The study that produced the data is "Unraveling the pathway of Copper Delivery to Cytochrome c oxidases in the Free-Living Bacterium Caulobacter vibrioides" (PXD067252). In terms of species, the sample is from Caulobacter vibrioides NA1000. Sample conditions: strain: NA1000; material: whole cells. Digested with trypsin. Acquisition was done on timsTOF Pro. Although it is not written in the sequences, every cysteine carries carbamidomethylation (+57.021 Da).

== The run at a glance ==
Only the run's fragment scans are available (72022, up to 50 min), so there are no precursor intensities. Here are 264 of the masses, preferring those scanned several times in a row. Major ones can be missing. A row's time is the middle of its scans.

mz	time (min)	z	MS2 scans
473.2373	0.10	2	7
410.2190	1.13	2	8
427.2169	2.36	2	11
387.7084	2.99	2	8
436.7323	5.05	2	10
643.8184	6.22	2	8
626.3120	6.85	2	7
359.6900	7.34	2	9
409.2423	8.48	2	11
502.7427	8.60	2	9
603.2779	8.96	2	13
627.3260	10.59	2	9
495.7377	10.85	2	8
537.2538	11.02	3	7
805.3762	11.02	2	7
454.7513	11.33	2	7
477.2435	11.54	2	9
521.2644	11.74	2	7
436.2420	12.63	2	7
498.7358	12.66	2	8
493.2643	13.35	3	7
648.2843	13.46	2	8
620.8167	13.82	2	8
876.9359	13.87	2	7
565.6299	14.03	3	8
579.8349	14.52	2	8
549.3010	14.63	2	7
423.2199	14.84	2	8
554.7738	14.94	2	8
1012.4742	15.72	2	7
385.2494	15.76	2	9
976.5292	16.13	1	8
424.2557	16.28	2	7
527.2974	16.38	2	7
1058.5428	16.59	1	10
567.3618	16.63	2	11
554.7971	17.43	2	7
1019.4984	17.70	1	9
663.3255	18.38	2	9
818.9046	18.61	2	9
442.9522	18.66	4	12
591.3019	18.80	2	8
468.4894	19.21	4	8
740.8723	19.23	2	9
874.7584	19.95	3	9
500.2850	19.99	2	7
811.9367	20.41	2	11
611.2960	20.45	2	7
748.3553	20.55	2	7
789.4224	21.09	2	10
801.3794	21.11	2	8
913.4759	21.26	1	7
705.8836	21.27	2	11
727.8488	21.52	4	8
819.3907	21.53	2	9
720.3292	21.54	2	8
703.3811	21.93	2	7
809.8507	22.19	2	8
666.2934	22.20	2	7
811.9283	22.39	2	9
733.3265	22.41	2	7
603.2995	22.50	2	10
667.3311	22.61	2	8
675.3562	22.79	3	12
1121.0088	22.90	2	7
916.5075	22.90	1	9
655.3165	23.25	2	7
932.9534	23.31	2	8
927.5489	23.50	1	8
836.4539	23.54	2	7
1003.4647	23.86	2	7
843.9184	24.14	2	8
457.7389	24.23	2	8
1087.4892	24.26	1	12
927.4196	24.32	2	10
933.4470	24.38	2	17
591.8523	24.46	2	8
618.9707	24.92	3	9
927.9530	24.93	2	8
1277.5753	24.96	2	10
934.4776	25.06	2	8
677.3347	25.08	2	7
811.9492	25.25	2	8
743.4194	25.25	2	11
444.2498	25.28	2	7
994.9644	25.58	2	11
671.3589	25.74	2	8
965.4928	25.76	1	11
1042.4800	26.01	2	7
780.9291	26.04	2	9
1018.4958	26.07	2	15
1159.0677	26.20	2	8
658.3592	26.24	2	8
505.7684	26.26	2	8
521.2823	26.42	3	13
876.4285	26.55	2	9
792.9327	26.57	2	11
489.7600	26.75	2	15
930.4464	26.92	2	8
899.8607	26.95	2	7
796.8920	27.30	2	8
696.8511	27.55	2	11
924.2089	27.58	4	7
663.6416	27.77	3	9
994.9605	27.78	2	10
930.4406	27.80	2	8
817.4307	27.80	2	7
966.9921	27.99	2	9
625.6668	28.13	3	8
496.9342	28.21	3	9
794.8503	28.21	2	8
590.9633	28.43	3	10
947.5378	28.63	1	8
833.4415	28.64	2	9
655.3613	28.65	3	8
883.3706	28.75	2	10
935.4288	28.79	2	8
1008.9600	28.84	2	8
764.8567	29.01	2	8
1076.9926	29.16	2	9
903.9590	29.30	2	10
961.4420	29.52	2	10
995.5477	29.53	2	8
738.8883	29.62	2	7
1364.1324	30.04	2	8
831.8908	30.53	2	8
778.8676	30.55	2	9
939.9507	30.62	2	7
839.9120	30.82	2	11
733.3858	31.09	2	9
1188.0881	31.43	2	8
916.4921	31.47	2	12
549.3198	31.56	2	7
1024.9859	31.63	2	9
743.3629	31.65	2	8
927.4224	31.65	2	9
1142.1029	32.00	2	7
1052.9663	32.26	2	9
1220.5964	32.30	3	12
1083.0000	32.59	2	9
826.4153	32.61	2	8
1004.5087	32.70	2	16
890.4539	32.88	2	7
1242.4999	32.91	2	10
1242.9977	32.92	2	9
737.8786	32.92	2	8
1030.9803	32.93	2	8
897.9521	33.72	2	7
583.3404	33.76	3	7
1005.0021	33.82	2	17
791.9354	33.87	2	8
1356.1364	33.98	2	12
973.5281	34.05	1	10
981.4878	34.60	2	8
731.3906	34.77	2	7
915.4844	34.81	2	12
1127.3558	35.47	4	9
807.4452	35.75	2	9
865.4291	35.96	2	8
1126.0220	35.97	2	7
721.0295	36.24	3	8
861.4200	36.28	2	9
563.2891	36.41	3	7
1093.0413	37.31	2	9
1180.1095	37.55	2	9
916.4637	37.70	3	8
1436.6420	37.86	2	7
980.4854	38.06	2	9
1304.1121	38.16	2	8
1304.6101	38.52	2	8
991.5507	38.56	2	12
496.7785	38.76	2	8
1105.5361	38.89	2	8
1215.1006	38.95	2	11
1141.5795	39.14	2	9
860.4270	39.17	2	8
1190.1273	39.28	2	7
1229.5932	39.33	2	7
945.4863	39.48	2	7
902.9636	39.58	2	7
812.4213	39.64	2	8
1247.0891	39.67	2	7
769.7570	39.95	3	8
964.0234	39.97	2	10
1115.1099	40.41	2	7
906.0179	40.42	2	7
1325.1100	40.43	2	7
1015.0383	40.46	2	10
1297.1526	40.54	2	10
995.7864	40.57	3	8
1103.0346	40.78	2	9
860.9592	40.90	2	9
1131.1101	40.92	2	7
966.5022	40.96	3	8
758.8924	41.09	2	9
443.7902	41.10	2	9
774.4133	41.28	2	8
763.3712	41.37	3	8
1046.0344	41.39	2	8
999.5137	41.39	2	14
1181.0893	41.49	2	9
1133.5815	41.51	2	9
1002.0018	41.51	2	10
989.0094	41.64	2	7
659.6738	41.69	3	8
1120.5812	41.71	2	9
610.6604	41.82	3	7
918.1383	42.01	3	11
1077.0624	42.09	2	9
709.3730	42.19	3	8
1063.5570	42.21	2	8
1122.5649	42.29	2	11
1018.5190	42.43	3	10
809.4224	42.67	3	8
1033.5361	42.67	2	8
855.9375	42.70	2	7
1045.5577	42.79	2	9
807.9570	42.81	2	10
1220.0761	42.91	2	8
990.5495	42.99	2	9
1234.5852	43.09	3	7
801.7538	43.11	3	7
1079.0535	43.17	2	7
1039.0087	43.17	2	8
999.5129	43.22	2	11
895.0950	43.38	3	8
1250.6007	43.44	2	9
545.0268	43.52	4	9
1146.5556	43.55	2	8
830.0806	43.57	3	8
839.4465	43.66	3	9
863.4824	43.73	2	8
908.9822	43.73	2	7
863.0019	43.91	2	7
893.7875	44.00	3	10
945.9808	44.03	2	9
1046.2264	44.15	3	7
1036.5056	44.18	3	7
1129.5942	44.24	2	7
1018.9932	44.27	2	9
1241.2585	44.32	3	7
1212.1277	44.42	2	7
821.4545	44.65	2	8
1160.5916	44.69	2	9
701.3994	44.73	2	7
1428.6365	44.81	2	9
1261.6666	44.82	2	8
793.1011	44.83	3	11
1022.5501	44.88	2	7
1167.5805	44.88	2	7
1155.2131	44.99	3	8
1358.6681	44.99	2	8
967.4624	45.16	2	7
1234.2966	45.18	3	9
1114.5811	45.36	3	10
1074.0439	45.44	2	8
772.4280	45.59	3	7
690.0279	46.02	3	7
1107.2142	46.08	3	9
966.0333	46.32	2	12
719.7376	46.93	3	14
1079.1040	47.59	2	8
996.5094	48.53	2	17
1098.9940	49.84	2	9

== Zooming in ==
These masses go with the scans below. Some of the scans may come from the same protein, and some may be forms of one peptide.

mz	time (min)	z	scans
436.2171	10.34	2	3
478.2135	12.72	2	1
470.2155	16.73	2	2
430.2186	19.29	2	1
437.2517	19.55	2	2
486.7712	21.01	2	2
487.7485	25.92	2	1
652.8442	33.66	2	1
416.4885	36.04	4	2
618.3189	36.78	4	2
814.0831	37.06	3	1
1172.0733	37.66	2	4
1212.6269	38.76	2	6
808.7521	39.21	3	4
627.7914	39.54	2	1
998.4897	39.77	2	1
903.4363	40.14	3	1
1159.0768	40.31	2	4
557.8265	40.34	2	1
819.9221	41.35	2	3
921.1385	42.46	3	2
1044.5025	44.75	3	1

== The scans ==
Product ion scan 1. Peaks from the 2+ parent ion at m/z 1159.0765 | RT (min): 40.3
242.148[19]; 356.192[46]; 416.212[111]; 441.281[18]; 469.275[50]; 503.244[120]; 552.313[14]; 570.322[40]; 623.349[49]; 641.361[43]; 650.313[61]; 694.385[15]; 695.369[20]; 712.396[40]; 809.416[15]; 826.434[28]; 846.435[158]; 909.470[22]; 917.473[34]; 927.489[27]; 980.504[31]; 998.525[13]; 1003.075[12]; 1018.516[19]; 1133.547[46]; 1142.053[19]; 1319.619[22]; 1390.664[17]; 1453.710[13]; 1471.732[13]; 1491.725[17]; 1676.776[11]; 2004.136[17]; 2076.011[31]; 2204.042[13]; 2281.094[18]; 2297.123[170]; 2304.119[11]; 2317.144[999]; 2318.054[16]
First choice: LQNLTAANTAWDTAPVFSPDGK
Estimated probability: 99%
From: Acylamino-acid-releasing enzyme (CCNA_02065, A0A0H3C9P9)
Labelled peaks: 2317.144: precursor+, 846.435: y8+, 503.244: y5+, 416.212: y4+, 650.313: y6+, 469.275: b4+, 623.349: b6-H2O+, 356.192: b3+, 1133.547: y11+, 641.361: b6+, 570.322: b5+, 712.396: b7+, 917.473: y9+, 2076.011: y20+, 980.504: b10-H2O+, 826.434: b8+, 927.489: b9+, 1319.619: y12+, 909.470: b9-H2O+, 695.369: b7-NH3+, 242.148: b2+, 1018.516: y10+, 441.281: a4+, 1390.664: y13+, 1491.725: y14+, 694.385: b7-H2O+, 809.416: b8-NH3+, 552.313: b5-H2O+, 2204.042: y21+, 1453.710: b14-H2O+, 1471.732: b14+, 998.525: b10+, 1676.776: y16+

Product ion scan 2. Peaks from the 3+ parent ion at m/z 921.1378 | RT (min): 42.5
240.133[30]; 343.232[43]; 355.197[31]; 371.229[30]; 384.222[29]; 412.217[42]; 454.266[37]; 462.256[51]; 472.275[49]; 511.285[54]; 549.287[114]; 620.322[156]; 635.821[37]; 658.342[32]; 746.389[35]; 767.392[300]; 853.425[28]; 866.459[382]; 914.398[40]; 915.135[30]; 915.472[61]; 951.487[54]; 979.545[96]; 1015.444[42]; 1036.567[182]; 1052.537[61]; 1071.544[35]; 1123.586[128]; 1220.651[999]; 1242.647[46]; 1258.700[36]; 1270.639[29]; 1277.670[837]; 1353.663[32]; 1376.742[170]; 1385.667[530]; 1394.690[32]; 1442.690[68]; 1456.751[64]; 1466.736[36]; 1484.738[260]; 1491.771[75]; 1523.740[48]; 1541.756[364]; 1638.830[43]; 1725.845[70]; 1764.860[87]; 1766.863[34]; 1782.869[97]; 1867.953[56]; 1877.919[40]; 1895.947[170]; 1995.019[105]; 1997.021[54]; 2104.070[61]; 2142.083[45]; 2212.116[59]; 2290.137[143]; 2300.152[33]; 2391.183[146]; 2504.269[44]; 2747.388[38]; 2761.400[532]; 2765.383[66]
First choice: VSALTGEGHVTAFDVGPSGIVFASDSLK
Estimated probability: 99%
From: Acylamino-acid-releasing enzyme (CCNA_02065, A0A0H3C9P9)
Labelled peaks: 1220.651: y12+, 1277.670: y13+, 2761.400: precursor+, 1385.667: b14+, 866.459: y8+, 1541.756: b16+, 767.392: y7+, 1484.738: b15+, 1036.567: y10+, 1895.947: b20+, 1376.742: y14+, 620.322: y6+, 2391.183: y24+, 2290.137: y23+, 549.287: y5+, 1995.019: b21+, 1782.869: b19+, 979.545: y9+, 1764.860: b19-H2O+, 1491.771: y15+, 1725.845: b18+, 1456.751: a15+, 2104.070: y21+, 915.472: precursor-NH3+++, 1052.537: b11+, 1867.953: a20+, 511.285: b6-H2O+, 951.487: b10+, 462.256: y4+, 472.275: b5+, 1523.740: b16-H2O+, 1242.647: a13+, 2142.083: b22+, 2504.269: y25+, 343.232: a4+, 1877.919: b20-H2O+, 635.821: b13++, 454.266: b5-H2O+, 1466.736: b15-H2O+, 1071.544: b22++, 746.389: y15++, 2300.152: b24+, 658.342: b7+, 355.197: int PSGI, 240.133: b3-H2O+, 371.229: b4+, 915.135: precursor-H2O+++, 1270.639: b13+

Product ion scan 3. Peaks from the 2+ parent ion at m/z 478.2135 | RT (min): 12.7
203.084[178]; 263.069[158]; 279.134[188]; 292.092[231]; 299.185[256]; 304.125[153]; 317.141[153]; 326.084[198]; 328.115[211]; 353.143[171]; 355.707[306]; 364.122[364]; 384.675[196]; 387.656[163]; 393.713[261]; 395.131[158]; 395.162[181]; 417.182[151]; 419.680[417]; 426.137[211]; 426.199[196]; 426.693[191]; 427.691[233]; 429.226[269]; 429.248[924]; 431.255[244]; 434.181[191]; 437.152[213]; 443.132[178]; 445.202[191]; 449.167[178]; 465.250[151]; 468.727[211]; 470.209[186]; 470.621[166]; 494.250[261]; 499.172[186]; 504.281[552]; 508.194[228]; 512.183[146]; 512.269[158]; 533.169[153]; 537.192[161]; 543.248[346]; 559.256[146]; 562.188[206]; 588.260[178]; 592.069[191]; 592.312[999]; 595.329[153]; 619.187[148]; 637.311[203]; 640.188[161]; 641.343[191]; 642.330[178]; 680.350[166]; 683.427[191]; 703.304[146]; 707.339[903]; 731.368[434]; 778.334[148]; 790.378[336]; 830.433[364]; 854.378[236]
First choice: TM(ox)DYPANK
Estimated probability: 99%
From: Acylamino-acid-releasing enzyme (CCNA_02065, A0A0H3C9P9)
Labelled peaks: 592.312: y5+, 429.248: y4+, 707.339: y6+, 364.122: b3+, 790.378: y7-CH4SO+, 854.378: y7+, 427.691: y7++, 426.137: int M(ox)DY

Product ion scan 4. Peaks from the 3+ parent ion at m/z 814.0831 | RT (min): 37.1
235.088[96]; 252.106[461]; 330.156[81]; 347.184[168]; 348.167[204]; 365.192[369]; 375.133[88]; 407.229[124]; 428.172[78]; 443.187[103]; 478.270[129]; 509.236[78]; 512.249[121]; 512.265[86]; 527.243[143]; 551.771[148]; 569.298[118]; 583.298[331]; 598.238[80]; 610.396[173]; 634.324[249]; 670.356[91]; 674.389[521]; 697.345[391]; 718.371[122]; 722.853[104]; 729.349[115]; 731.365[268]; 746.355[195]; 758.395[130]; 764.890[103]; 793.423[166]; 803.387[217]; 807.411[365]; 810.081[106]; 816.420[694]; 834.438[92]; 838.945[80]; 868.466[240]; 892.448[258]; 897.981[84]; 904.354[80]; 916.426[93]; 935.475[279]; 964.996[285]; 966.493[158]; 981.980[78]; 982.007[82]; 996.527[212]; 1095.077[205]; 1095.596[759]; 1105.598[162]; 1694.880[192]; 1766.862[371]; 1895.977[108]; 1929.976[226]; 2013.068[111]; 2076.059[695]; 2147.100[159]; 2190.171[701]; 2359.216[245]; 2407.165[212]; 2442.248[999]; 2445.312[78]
First choice: NHLFAYGLDASGVVQGHPVALM(ox)K
Estimated probability: 99%
From: Acylamino-acid-releasing enzyme (CCNA_02065, A0A0H3C9P9)
Labelled peaks: 1095.596: y10+, 2076.059: y20+, 674.389: y6+, 252.106: b2+, 1766.862: b17+, 365.192: b3+, 583.298: b5+, 964.996: y19++, 868.466: y8+, 803.387: b7+, 996.527: y9+, 1095.077: y21++, 348.167: b3-NH3+, 746.355: b6+, 1694.880: y17+, 347.184: b3-H2O+, 2147.100: b21+, 551.771: b10++, 478.270: y4+, 407.229: y3+, 729.349: b6-NH3+, 722.853: b14++, 512.265: b4+, 982.007: b19++, 838.945: y17-H2O++

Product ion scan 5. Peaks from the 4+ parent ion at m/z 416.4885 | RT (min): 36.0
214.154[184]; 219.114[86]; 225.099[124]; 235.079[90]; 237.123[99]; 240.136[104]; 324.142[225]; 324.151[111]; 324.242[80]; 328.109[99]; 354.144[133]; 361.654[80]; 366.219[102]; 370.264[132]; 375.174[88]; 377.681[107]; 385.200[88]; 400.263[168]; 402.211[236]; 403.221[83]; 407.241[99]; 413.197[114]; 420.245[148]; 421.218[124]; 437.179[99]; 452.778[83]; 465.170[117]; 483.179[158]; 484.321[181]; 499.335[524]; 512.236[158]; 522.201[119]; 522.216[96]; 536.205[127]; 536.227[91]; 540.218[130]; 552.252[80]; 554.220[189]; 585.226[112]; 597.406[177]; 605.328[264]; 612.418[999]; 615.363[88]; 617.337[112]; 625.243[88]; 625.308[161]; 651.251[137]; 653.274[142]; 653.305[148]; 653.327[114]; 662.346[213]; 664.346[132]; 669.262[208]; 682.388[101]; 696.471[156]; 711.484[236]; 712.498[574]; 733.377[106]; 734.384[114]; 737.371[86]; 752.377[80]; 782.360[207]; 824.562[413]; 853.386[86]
First choice: VAETDHWLVLVRPK
Estimated probability: 90%
From: Histidine triad (HIT) hydrolase (CCNA_01215, A0A0H3C7E5)
Labelled peaks: 612.418: y5+, 499.335: y4+, 824.562: y7+, 711.484: y6+, 400.263: y3+, 483.179: int ETDH, 653.274: b6+, 540.218: int TDHW, 682.388: y11++, 552.252: int DHWL

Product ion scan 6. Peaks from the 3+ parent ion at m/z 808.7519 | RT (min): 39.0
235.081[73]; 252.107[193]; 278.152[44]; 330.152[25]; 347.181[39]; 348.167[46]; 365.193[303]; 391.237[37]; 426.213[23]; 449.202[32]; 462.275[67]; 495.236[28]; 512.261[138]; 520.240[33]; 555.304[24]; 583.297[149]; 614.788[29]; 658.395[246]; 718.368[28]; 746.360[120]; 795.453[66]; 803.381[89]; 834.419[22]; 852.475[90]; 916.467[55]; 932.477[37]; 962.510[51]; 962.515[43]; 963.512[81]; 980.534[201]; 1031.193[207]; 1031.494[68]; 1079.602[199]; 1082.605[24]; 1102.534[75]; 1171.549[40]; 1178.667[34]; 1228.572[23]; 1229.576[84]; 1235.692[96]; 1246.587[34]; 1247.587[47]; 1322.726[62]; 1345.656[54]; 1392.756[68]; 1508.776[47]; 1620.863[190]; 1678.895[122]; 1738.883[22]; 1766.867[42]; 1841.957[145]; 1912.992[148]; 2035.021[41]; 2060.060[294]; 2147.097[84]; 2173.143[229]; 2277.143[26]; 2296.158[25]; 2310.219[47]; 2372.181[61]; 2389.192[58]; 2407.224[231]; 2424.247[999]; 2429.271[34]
Relative to scan 4, the neutral mass is about 15.99 Da lighter. Shared peaks include that scan's b2+, b3+, b4+, b5+, b6+, b7+, b17+ and b21+. Shifted by that mass: scan 4's y3+ to 391.237, y4+ to 462.275, y6+ to 658.395, y8+ to 852.475, y9+ to 980.534.
First choice: NHLFAYGLDASGVVQGHPVALMK
Estimated probability: 99%
From: Acylamino-acid-releasing enzyme (CCNA_02065, A0A0H3C9P9)
Labelled peaks: 2424.247: precursor+, 365.193: b3+, 2060.060: y20+, 658.395: y6+, 2173.143: y21+, 980.534: y9+, 1079.602: y10+, 252.107: b2+, 583.297: b5+, 1912.992: y19+, 1841.957: y18+, 512.261: b4+, 1678.895: y17+, 746.360: b6+, 1235.692: y12+, 852.475: y8+, 803.381: b7+, 2147.097: b21+, 963.512: y9-NH3+, 1102.534: b10+, 235.081: b2-NH3+, 1031.494: b9+, 462.275: y4+, 795.453: y7+, 1322.726: y13+, 916.467: b8+, 1345.656: b13+, 2310.219: y22+, 1247.587: b12+ isotope, 1508.776: y15+, 348.167: b3-NH3+, 278.152: y2+, 1766.867: b17+, 1171.549: b11-H2O+, 347.181: b3-H2O+, 391.237: y3+, 1246.587: b12+, 1178.667: y11+, 449.202: int YGLD, 614.788: b12-H2O++, 495.236: b4-NH3+, 718.368: a6+, 555.304: a5+, 1228.572: b12-H2O+

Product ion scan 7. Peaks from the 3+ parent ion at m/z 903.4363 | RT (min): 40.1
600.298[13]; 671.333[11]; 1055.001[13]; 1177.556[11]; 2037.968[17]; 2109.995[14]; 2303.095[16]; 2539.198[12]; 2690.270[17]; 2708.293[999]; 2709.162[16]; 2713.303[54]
First choice: VAGKDEAWTTNFDIWSRPLDGSDK
Estimated probability: 60%
From: Acylamino-acid-releasing enzyme (CCNA_02065, A0A0H3C9P9), if the peptide is right
Labelled peaks: 2708.293: precursor+, 2037.968: y17+, 2303.095: b20+, 1055.001: y18++, 600.298: b6+, 671.333: b7+

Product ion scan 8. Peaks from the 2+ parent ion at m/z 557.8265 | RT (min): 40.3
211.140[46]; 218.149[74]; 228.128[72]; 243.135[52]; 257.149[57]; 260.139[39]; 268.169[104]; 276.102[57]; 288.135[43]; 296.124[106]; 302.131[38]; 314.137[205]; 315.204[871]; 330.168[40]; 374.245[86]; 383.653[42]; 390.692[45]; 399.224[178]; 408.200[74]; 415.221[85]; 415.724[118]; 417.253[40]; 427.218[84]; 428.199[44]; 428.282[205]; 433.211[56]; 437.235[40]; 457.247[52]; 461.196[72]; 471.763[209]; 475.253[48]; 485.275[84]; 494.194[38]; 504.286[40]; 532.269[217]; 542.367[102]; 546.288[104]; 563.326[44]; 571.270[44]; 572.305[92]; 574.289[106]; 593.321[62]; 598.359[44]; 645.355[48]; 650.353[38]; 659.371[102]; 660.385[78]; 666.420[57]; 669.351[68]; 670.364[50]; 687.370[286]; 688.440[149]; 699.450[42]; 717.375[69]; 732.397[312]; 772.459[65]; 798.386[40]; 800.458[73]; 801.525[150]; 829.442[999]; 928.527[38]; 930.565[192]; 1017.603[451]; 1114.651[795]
First choice: PSELFLLPAK
Estimated probability: 99%
From: Acylamino-acid-releasing enzyme (CCNA_02065, A0A0H3C9P9)
Labelled peaks: 315.204: y3+, 1114.651: precursor+, 1017.603: y9+, 687.370: b6+, 314.137: b3+, 428.282: y4+, 930.565: y8+, 399.224: a4+, 801.525: y7+, 688.440: y6+, 296.124: b3-H2O+, 574.289: b5+, 374.245: int LFL, 427.218: b4+, 218.149: y2+, 800.458: b7+, 669.351: b6-H2O+, 772.459: a7+, 330.168: int SEL

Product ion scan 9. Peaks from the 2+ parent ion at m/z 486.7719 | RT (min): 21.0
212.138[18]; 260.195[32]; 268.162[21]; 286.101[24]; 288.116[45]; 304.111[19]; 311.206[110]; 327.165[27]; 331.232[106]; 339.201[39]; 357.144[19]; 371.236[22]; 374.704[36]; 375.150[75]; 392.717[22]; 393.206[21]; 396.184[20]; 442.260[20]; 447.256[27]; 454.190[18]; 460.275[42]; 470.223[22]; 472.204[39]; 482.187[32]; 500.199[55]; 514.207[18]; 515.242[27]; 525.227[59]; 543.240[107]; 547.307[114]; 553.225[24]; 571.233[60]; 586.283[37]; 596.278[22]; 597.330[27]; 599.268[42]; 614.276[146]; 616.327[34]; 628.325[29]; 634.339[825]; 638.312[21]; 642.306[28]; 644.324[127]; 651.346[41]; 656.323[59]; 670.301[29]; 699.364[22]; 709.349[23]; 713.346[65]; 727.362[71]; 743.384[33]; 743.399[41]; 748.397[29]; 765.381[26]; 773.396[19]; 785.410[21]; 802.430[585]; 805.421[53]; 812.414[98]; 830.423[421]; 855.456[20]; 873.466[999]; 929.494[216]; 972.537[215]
First choice: VAS(-h2o)VSSEALK
Estimated probability: 90%
From: Acylamino-acid-releasing enzyme (CCNA_02065, A0A0H3C9P9)
Labelled peaks: 873.466: y9+, 634.339: y6+, 802.430: y8+, 972.537: precursor+, 547.307: y5+, 311.206: a4+, 331.232: y3+, 375.150: int SSEA, 713.346: b8+, 288.116: int SEA, 460.275: y4+, 339.201: b4+, 616.327: y6-H2O+, 260.195: y2+, 642.306: b7+, 327.165: int AS(-h2o)VS, 286.101: int SSE-H2O, 392.717: y8-H2O++, 785.410: y8-NH3+, 393.206: y8-NH3++, 442.260: y4-H2O+, 855.456: y9-H2O+, 304.111: int SSE, 212.138: a3+

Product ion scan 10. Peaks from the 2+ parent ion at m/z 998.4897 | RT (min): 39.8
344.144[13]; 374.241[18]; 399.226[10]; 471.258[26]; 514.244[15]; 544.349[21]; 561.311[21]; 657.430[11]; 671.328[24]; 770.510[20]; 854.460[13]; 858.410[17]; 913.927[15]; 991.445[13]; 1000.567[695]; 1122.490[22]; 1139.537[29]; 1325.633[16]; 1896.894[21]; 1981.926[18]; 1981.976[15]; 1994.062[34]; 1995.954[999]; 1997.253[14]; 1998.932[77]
First choice: VAGKDEAWTTNFDIWSR
Estimated probability: 80%
From: Acylamino-acid-releasing enzyme (CCNA_02065, A0A0H3C9P9), if the peptide is right
Labelled peaks: 1995.954: precursor+, 1139.537: y9+, 471.258: b5+, 671.328: b7+, 561.311: y4+, 1896.894: y16+, 1325.633: y10+

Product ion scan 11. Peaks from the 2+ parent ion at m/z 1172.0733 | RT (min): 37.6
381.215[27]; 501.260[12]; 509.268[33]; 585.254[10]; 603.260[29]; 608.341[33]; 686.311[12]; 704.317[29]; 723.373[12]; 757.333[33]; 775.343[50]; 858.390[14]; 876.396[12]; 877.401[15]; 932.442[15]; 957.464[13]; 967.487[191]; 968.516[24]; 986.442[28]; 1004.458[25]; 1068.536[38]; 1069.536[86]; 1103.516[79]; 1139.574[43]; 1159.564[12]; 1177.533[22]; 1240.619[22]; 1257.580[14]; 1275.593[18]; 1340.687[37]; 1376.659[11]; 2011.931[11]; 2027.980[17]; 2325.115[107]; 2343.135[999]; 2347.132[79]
First choice: TDVTGETATQVTATPFDVQAYK
Estimated probability: 99%
From: Acylamino-acid-releasing enzyme (CCNA_02065, A0A0H3C9P9)
Labelled peaks: 2343.135: precursor+, 967.487: y8+, 1103.516: b11+, 775.343: b8+, 1139.574: y10+, 1068.536: y9+, 757.333: b8-H2O+, 608.341: y5+, 509.268: y4+, 704.317: b7+, 603.260: b6+, 986.442: b10-H2O+, 381.215: y3+, 1004.458: b10+, 1240.619: y11+, 1275.593: b13+, 2027.980: y19+, 1257.580: b13-H2O+, 858.390: b9-H2O+, 723.373: y6+, 686.311: b7-H2O+, 876.396: b9+, 1376.659: b14+, 585.254: b6-H2O+

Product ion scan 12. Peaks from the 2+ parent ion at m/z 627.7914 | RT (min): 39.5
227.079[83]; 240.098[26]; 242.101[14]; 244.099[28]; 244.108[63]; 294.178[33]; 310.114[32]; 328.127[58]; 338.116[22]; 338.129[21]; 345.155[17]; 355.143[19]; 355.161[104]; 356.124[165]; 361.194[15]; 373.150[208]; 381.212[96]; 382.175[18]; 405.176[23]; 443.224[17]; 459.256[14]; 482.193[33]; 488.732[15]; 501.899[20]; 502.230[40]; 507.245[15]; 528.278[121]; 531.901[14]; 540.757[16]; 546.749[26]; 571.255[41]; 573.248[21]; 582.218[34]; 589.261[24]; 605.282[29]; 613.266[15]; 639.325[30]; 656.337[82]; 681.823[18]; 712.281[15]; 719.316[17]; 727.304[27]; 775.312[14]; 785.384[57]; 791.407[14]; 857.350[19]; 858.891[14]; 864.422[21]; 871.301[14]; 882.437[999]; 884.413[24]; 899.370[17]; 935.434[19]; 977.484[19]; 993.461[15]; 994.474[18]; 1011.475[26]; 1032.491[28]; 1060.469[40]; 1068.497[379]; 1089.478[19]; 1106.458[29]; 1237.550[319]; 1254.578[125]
First choice: WGEPEQFSFK
Estimated probability: 99%
From: Acylamino-acid-releasing enzyme (CCNA_02065, A0A0H3C9P9)
Labelled peaks: 882.437: y7+, 1068.497: y9+, 373.150: b3+, 1254.578: precursor+, 528.278: y4+, 355.161: int PEQ, 381.212: y3+, 656.337: y5+, 244.108: b2+, 785.384: y6+, 502.230: int PEQF, 294.178: y2+, 727.304: b6+, 1011.475: y8+, 589.261: int PEQFS, 405.176: int EQF, 864.422: y7-H2O+, 857.350: b7-NH3+, 355.143: b3-H2O+, 382.175: int FSF, 994.474: y8-H2O+ isotope, 345.155: a3+, 993.461: y8-H2O+

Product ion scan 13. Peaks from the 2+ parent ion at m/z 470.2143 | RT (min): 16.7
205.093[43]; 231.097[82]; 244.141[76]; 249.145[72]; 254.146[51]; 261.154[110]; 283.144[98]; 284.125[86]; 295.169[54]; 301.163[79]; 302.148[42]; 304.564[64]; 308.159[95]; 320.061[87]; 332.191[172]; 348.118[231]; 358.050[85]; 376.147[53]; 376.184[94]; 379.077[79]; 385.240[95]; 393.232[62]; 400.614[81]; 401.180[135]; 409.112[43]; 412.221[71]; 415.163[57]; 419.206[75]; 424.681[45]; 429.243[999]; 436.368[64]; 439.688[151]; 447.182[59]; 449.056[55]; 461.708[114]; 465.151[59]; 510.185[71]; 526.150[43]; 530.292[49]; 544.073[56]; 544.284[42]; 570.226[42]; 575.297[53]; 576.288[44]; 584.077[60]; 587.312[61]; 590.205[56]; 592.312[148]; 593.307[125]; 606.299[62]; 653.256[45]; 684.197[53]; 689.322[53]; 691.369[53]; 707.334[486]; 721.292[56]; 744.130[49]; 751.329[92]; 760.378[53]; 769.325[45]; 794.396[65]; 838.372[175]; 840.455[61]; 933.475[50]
Against scan 3, the neutral mass is about 16.00 Da lighter. Shared peaks include that scan's y4+, y5+ and y6+. Shifted by that mass: that scan's b3+ to 348.118, y7+ to 838.372.
First choice: TMDYPANK
Estimated probability: 99%
From: Acylamino-acid-releasing enzyme (CCNA_02065, A0A0H3C9P9)
Labelled peaks: 429.243: y4+, 707.334: y6+, 348.118: b3+, 838.372: y7+, 332.191: y3+, 592.312: y5+, 261.154: y2+, 412.221: y4-NH3+, 447.182: int DYPA, 376.147: int DYP, 689.322: y6-H2O+

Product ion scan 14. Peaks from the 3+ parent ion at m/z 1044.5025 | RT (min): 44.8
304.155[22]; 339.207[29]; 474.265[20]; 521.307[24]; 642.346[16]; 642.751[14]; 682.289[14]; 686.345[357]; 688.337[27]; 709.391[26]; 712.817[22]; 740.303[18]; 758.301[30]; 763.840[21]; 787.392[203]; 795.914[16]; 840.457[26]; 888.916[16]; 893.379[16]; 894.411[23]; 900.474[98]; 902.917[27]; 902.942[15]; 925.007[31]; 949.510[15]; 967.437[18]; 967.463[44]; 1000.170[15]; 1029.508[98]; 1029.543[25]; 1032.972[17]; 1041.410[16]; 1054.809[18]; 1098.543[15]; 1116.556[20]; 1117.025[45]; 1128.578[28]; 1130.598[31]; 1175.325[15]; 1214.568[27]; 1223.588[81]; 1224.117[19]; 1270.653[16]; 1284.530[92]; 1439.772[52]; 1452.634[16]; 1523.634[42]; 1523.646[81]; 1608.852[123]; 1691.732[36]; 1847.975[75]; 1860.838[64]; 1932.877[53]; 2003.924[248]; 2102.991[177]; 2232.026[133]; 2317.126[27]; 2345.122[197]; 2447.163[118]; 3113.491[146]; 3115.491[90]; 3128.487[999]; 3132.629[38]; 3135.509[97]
First choice: EHEGASFPDAGWPAAPALGAAVELTPDAVER
Estimated probability: 99%
From: Histidine triad (HIT) hydrolase (CCNA_01215, A0A0H3C7E5)
Labelled peaks: 686.345: y6+, 2003.924: b21+, 787.392: y7+, 2345.122: b24+, 2102.991: b22+, 2232.026: b23+, 1608.852: y16+, 900.474: y8+, 1029.508: y9+, 1284.530: b12+, 1223.588: b25++, 1523.646: b15+, 1847.975: y19+, 1932.877: b20+, 1691.732: b17+, 758.301: b7+, 1128.578: y10+, 902.917: b18++, 1214.568: b25-H2O++, 2317.126: a24+, 840.457: y17++, 521.307: int PAAPAL, 474.265: y4+, 740.303: b7-H2O+, 795.914: y16-H2O++, 1041.410: b10+, 1270.653: y12+, 1452.634: b14+, 682.289: b13-H2O++

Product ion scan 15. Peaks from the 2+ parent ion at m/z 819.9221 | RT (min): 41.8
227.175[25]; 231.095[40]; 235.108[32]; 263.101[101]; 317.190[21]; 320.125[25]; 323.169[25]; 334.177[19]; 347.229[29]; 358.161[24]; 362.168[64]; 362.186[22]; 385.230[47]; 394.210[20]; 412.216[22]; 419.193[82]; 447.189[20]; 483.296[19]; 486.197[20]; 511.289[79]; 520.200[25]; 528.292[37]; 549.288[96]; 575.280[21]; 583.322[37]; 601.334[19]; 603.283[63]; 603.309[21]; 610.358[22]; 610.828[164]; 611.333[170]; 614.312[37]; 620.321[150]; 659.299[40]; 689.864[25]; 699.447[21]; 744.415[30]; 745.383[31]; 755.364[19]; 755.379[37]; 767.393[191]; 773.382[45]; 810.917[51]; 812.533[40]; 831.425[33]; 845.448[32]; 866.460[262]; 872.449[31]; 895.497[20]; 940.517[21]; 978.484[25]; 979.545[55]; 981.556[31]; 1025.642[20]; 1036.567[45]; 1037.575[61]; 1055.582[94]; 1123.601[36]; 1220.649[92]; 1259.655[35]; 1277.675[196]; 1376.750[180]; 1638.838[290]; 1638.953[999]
Compared with scan 2, the neutral mass is about 1122.56 Da lighter. The peaks in common include that scan's y6+, y7+, y8+, y9+, y10+, y12+, y13+ and y14+. Shifted by that mass: that scan's b14+ to 263.101 (b2+ here), b15+ to 362.168 (b3+ here), b16+ to 419.193 (b4+ here), b18+ to 603.283 (b6+ here), b20+ to 773.382 (b8+ here).
First choice: FDVGPSGIVFASDSLK
Estimated probability: 99%
From: Acylamino-acid-releasing enzyme (CCNA_02065, A0A0H3C9P9)
Labelled peaks: 1638.838: precursor+, 866.460: y8+, 1277.675: y13+, 767.393: y7+, 1376.750: y14+, 611.333: y12++ isotope, 610.828: y12++, 620.321: y6+, 263.101: b2+, 549.288: y5+, 1220.649: y12+, 419.193: b4+, 362.168: b3+, 603.283: b6+, 979.545: y9+, 810.917: precursor-H2O++, 773.382: b8+, 1036.567: y10+, 755.379: b8-H2O+, 1123.601: y11+, 1259.655: y13-H2O+, 235.108: a2+, 745.383: a8+, 872.449: b9+, 347.229: y3+, 575.280: a6+, 601.334: int PSGIVF, 334.177: a3+

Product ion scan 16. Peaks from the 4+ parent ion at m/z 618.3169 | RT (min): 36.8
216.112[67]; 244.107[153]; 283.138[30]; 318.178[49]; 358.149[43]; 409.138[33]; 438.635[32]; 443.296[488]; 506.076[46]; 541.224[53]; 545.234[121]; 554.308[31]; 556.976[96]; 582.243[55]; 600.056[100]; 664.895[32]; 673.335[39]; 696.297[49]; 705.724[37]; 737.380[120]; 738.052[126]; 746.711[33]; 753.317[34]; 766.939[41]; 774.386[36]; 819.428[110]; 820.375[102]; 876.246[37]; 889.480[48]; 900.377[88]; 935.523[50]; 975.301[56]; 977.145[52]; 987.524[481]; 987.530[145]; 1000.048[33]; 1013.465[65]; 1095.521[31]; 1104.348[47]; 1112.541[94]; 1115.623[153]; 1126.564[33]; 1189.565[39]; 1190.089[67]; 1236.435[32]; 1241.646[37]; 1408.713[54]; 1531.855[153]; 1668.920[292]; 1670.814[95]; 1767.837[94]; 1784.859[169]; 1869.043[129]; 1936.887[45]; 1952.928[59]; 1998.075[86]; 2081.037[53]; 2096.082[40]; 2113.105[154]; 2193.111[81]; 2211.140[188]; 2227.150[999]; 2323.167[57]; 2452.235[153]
First choice: GWNDETVHGFLVKPANFDPAKK
Estimated probability: 90%
From: Acylamino-acid-releasing enzyme (CCNA_02065, A0A0H3C9P9)
Labelled peaks: 2227.150: y20+, 443.296: y4+, 987.524: y9+, 1668.920: y15+, 2113.105: y19+, 1115.623: y10+, 244.107: b2+, 1531.855: y14+, 1869.043: y17+, 545.234: int PANFD, 819.428: y7+, 556.976: y15+++, 1998.075: y18+, 216.112: a2+, 318.178: int GFL, 358.149: b3+, 2096.082: y19-NH3+, 283.138: int PAN

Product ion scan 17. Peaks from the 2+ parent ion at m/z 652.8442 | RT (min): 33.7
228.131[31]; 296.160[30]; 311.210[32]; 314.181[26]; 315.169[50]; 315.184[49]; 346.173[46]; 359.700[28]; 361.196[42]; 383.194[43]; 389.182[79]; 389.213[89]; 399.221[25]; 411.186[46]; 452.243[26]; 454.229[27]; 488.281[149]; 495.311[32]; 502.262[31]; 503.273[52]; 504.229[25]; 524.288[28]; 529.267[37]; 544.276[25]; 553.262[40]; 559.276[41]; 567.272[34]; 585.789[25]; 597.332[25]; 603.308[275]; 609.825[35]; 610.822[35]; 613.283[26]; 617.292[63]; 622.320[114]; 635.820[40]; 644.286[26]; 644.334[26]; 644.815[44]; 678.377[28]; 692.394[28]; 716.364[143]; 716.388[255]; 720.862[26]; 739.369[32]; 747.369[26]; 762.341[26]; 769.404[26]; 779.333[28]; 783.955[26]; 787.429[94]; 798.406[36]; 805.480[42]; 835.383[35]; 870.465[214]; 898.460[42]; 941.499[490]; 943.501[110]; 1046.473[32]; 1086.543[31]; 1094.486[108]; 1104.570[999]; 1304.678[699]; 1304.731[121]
First choice: SIYAT(-h2o)ALDVGQGK
Estimated probability: 90%
From: Acylamino-acid-releasing enzyme (CCNA_02065, A0A0H3C9P9)
Labelled peaks: 1104.570: y11+, 1304.678: precursor+, 941.499: y10+, 603.308: y6+, 716.388: y7+, 870.465: y9+, 488.281: y5+, 787.429: y8+, 389.213: y4+, 389.182: int YAT(-h2o)A, 315.169: y3-NH3+, 346.173: b3-H2O+, 383.194: int T(-h2o)ALD, 898.460: b9-H2O+, 644.334: precursor-NH3++, 314.181: y3-H2O+, 399.221: int ALDV, 544.276: y11-NH3++

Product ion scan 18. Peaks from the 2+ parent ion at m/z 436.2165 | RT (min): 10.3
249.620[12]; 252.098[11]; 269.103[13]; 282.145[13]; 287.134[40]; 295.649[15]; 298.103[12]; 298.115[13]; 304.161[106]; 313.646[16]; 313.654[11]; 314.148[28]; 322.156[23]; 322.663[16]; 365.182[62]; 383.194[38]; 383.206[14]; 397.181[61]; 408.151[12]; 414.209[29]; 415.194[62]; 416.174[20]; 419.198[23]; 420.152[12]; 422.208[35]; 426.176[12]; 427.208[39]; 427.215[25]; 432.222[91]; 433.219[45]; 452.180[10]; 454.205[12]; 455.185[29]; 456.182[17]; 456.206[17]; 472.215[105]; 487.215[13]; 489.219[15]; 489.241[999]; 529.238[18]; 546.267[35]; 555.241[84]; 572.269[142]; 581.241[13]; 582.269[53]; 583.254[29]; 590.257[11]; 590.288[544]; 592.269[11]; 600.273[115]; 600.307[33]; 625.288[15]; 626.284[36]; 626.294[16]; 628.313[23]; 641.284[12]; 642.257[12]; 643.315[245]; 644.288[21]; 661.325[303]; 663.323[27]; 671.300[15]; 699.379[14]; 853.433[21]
First choice: (pyro)-EVATGQER
Estimated probability: 75%
From: Acylamino-acid-releasing enzyme (CCNA_02065, A0A0H3C9P9), if the peptide is right
Labelled peaks: 489.241: y4+, 590.288: y5+, 661.325: y6+, 643.315: y6-H2O+, 304.161: y2+, 472.215: y4-NH3+, 432.222: y3+, 415.194: y3-NH3+, 365.182: b4-H2O+, 287.134: y2-NH3+, 383.194: b4+, 422.208: b5-H2O+, 414.209: y3-H2O+, 427.215: precursor-H2O++, 322.156: y6-H2O++, 416.174: int TGQE, 295.649: y5++, 282.145: b3+

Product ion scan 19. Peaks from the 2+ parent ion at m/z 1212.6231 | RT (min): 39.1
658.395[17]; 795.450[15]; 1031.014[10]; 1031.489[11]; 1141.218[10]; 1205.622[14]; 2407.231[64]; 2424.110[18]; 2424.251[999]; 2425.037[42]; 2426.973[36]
The same neutral mass as scan 6, in a different charge state and at about the same time. Shared peaks include that scan's b9+, y6+ and y7+.
First choice: NHLFAYGLDASGVVQGHPVALMK
Estimated probability: 60%
From: Acylamino-acid-releasing enzyme (CCNA_02065, A0A0H3C9P9), if the peptide is right
Labelled peaks: 2424.251: precursor+, 658.395: y6+, 795.450: y7+, 1031.489: b9+

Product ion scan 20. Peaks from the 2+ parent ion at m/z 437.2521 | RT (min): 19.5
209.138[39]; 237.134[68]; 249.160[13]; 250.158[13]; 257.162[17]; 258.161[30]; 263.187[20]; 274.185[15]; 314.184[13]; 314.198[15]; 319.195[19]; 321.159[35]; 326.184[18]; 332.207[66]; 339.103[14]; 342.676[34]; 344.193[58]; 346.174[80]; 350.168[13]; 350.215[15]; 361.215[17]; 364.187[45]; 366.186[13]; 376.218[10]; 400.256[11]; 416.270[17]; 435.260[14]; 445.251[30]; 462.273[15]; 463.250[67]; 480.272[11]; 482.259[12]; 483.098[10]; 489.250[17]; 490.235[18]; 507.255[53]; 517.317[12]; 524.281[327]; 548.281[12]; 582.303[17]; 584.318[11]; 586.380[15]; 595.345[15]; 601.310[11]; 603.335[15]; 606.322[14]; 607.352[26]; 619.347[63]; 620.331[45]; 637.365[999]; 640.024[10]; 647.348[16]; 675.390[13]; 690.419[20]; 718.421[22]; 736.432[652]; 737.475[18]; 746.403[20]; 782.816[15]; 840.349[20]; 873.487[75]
First choice: HVLYSVR
Estimated probability: 99%
From: Acylamino-acid-releasing enzyme (CCNA_02065, A0A0H3C9P9)
Labelled peaks: 637.365: y5+, 736.432: y6+, 524.281: y4+, 346.174: int LYS-H2O, 873.487: precursor+, 237.134: b2+, 463.250: int VLYS, 332.207: b3-H2O+, 619.347: y5-H2O+, 344.193: y3-NH3+, 507.255: y4-NH3+, 620.331: y5-NH3+, 364.187: int LYS, 209.138: a2+, 718.421: y6-H2O+, 361.215: y3+, 582.303: b5-H2O+, 257.162: y2-NH3+, 274.185: y2+, 350.215: b3+, 350.168: int YSV

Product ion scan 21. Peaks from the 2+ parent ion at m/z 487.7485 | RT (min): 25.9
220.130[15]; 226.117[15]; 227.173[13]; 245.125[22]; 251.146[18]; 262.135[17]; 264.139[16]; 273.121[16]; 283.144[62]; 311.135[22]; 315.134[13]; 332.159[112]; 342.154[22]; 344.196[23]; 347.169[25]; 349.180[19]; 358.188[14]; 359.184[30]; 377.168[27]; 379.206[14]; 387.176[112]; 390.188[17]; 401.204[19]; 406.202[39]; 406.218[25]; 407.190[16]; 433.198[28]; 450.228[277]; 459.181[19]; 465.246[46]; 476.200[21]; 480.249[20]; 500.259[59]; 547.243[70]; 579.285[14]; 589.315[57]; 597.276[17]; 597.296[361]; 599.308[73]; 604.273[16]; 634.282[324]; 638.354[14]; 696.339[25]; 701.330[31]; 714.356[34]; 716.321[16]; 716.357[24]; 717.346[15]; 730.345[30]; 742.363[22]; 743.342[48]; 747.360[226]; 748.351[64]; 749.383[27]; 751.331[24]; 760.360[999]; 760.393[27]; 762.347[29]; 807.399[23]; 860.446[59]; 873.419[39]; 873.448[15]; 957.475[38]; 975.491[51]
First choice: TIYFTSSR
Estimated probability: 99%
From: Acylamino-acid-releasing enzyme (CCNA_02065, A0A0H3C9P9)
Labelled peaks: 760.360: y6+, 597.296: y5+, 450.228: y4+, 332.159: y3-NH3+, 283.144: int YF-CO, 743.342: y6-NH3+, 433.198: y4-NH3+, 311.135: int YF, 245.125: y2-NH3+, 349.180: y3+, 873.448: y7+, 579.285: y5-H2O+

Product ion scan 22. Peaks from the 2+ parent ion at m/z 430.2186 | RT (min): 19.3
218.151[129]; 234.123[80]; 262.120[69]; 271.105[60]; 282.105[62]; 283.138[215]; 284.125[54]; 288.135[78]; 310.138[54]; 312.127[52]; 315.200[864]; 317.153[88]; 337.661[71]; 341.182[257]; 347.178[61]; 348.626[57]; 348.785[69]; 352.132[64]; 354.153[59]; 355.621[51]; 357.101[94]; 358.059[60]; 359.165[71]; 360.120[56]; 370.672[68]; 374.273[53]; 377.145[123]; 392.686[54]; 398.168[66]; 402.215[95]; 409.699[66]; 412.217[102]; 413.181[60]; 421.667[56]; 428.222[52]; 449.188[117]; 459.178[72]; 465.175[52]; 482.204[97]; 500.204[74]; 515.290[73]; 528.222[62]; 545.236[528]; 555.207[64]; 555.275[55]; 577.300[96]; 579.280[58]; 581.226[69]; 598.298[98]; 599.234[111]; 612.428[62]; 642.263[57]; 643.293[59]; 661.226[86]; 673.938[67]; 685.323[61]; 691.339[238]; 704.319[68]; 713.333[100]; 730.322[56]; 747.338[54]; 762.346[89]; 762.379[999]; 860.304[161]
First choice: PANFDPAK
Estimated probability: 99%
From: Acylamino-acid-releasing enzyme (CCNA_02065, A0A0H3C9P9)
Labelled peaks: 762.379: y7+, 315.200: y3+, 545.236: b5+, 691.339: y6+, 283.138: b3+, 218.151: y2+, 377.145: int NFD, 412.217: y4-H2O+, 713.333: b7+, 577.300: y5+, 234.123: int NF-CO, 337.661: y6-NH3++, 262.120: int NF, 413.181: b4-NH3+, 284.125: int DPA

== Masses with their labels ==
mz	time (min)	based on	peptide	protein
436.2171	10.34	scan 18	(pyro)-EVATGQER (uncertain)	Acylamino-acid-releasing enzyme (A0A0H3C9P9), if the peptide is right
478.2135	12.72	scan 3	TM(ox)DYPANK	Acylamino-acid-releasing enzyme (A0A0H3C9P9)
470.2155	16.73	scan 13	TMDYPANK	Acylamino-acid-releasing enzyme (A0A0H3C9P9)
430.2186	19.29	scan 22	PANFDPAK	Acylamino-acid-releasing enzyme (A0A0H3C9P9)
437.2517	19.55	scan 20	HVLYSVR	Acylamino-acid-releasing enzyme (A0A0H3C9P9)
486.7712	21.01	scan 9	VAS(-h2o)VSSEALK	Acylamino-acid-releasing enzyme (A0A0H3C9P9)
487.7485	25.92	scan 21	TIYFTSSR	Acylamino-acid-releasing enzyme (A0A0H3C9P9)
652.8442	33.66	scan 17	SIYAT(-h2o)ALDVGQGK	Acylamino-acid-releasing enzyme (A0A0H3C9P9)
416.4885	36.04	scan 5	VAETDHWLVLVRPK	Histidine triad (HIT) hydrolase (A0A0H3C7E5)
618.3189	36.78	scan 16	GWNDETVHGFLVKPANFDPAKK	Acylamino-acid-releasing enzyme (A0A0H3C9P9)
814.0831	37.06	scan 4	NHLFAYGLDASGVVQGHPVALM(ox)K	Acylamino-acid-releasing enzyme (A0A0H3C9P9)
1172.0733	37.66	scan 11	TDVTGETATQVTATPFDVQAYK	Acylamino-acid-releasing enzyme (A0A0H3C9P9)
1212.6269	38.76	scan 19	NHLFAYGLDASGVVQGHPVALMK (uncertain)	Acylamino-acid-releasing enzyme (A0A0H3C9P9), if the peptide is right
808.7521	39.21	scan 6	NHLFAYGLDASGVVQGHPVALMK	Acylamino-acid-releasing enzyme (A0A0H3C9P9)
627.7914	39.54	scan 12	WGEPEQFSFK	Acylamino-acid-releasing enzyme (A0A0H3C9P9)
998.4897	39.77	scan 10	VAGKDEAWTTNFDIWSR (uncertain)	Acylamino-acid-releasing enzyme (A0A0H3C9P9), if the peptide is right
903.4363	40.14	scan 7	VAGKDEAWTTNFDIWSRPLDGSDK (uncertain)	Acylamino-acid-releasing enzyme (A0A0H3C9P9), if the peptide is right
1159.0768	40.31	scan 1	LQNLTAANTAWDTAPVFSPDGK	Acylamino-acid-releasing enzyme (A0A0H3C9P9)
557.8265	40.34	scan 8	PSELFLLPAK	Acylamino-acid-releasing enzyme (A0A0H3C9P9)
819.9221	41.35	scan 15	FDVGPSGIVFASDSLK	Acylamino-acid-releasing enzyme (A0A0H3C9P9)
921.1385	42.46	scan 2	VSALTGEGHVTAFDVGPSGIVFASDSLK	Acylamino-acid-releasing enzyme (A0A0H3C9P9)
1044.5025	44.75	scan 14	EHEGASFPDAGWPAAPALGAAVELTPDAVER	Histidine triad (HIT) hydrolase (A0A0H3C7E5)

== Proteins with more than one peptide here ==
- Scans 1, 2, 3, 4, 6, 8, 9, 11, 12, 13, 15, 16, 17, 20, 21 and 22: 14 peptides of Acylamino-acid-releasing enzyme (CCNA_02065, A0A0H3C9P9). These scans cover residues 59-73, 110-117, 127-148, 206-228, 283-304, 355-367, 378-405, 407-416, 422-431 and 435-466 of its 700 residues. Scans 7, 10, 18 and 19 may belong here too.
- Scans 5 and 14: 2 peptides of Histidine triad (HIT) hydrolase (CCNA_01215, A0A0H3C7E5). These scans cover residues 16-29 and 103-133 of its 145 residues.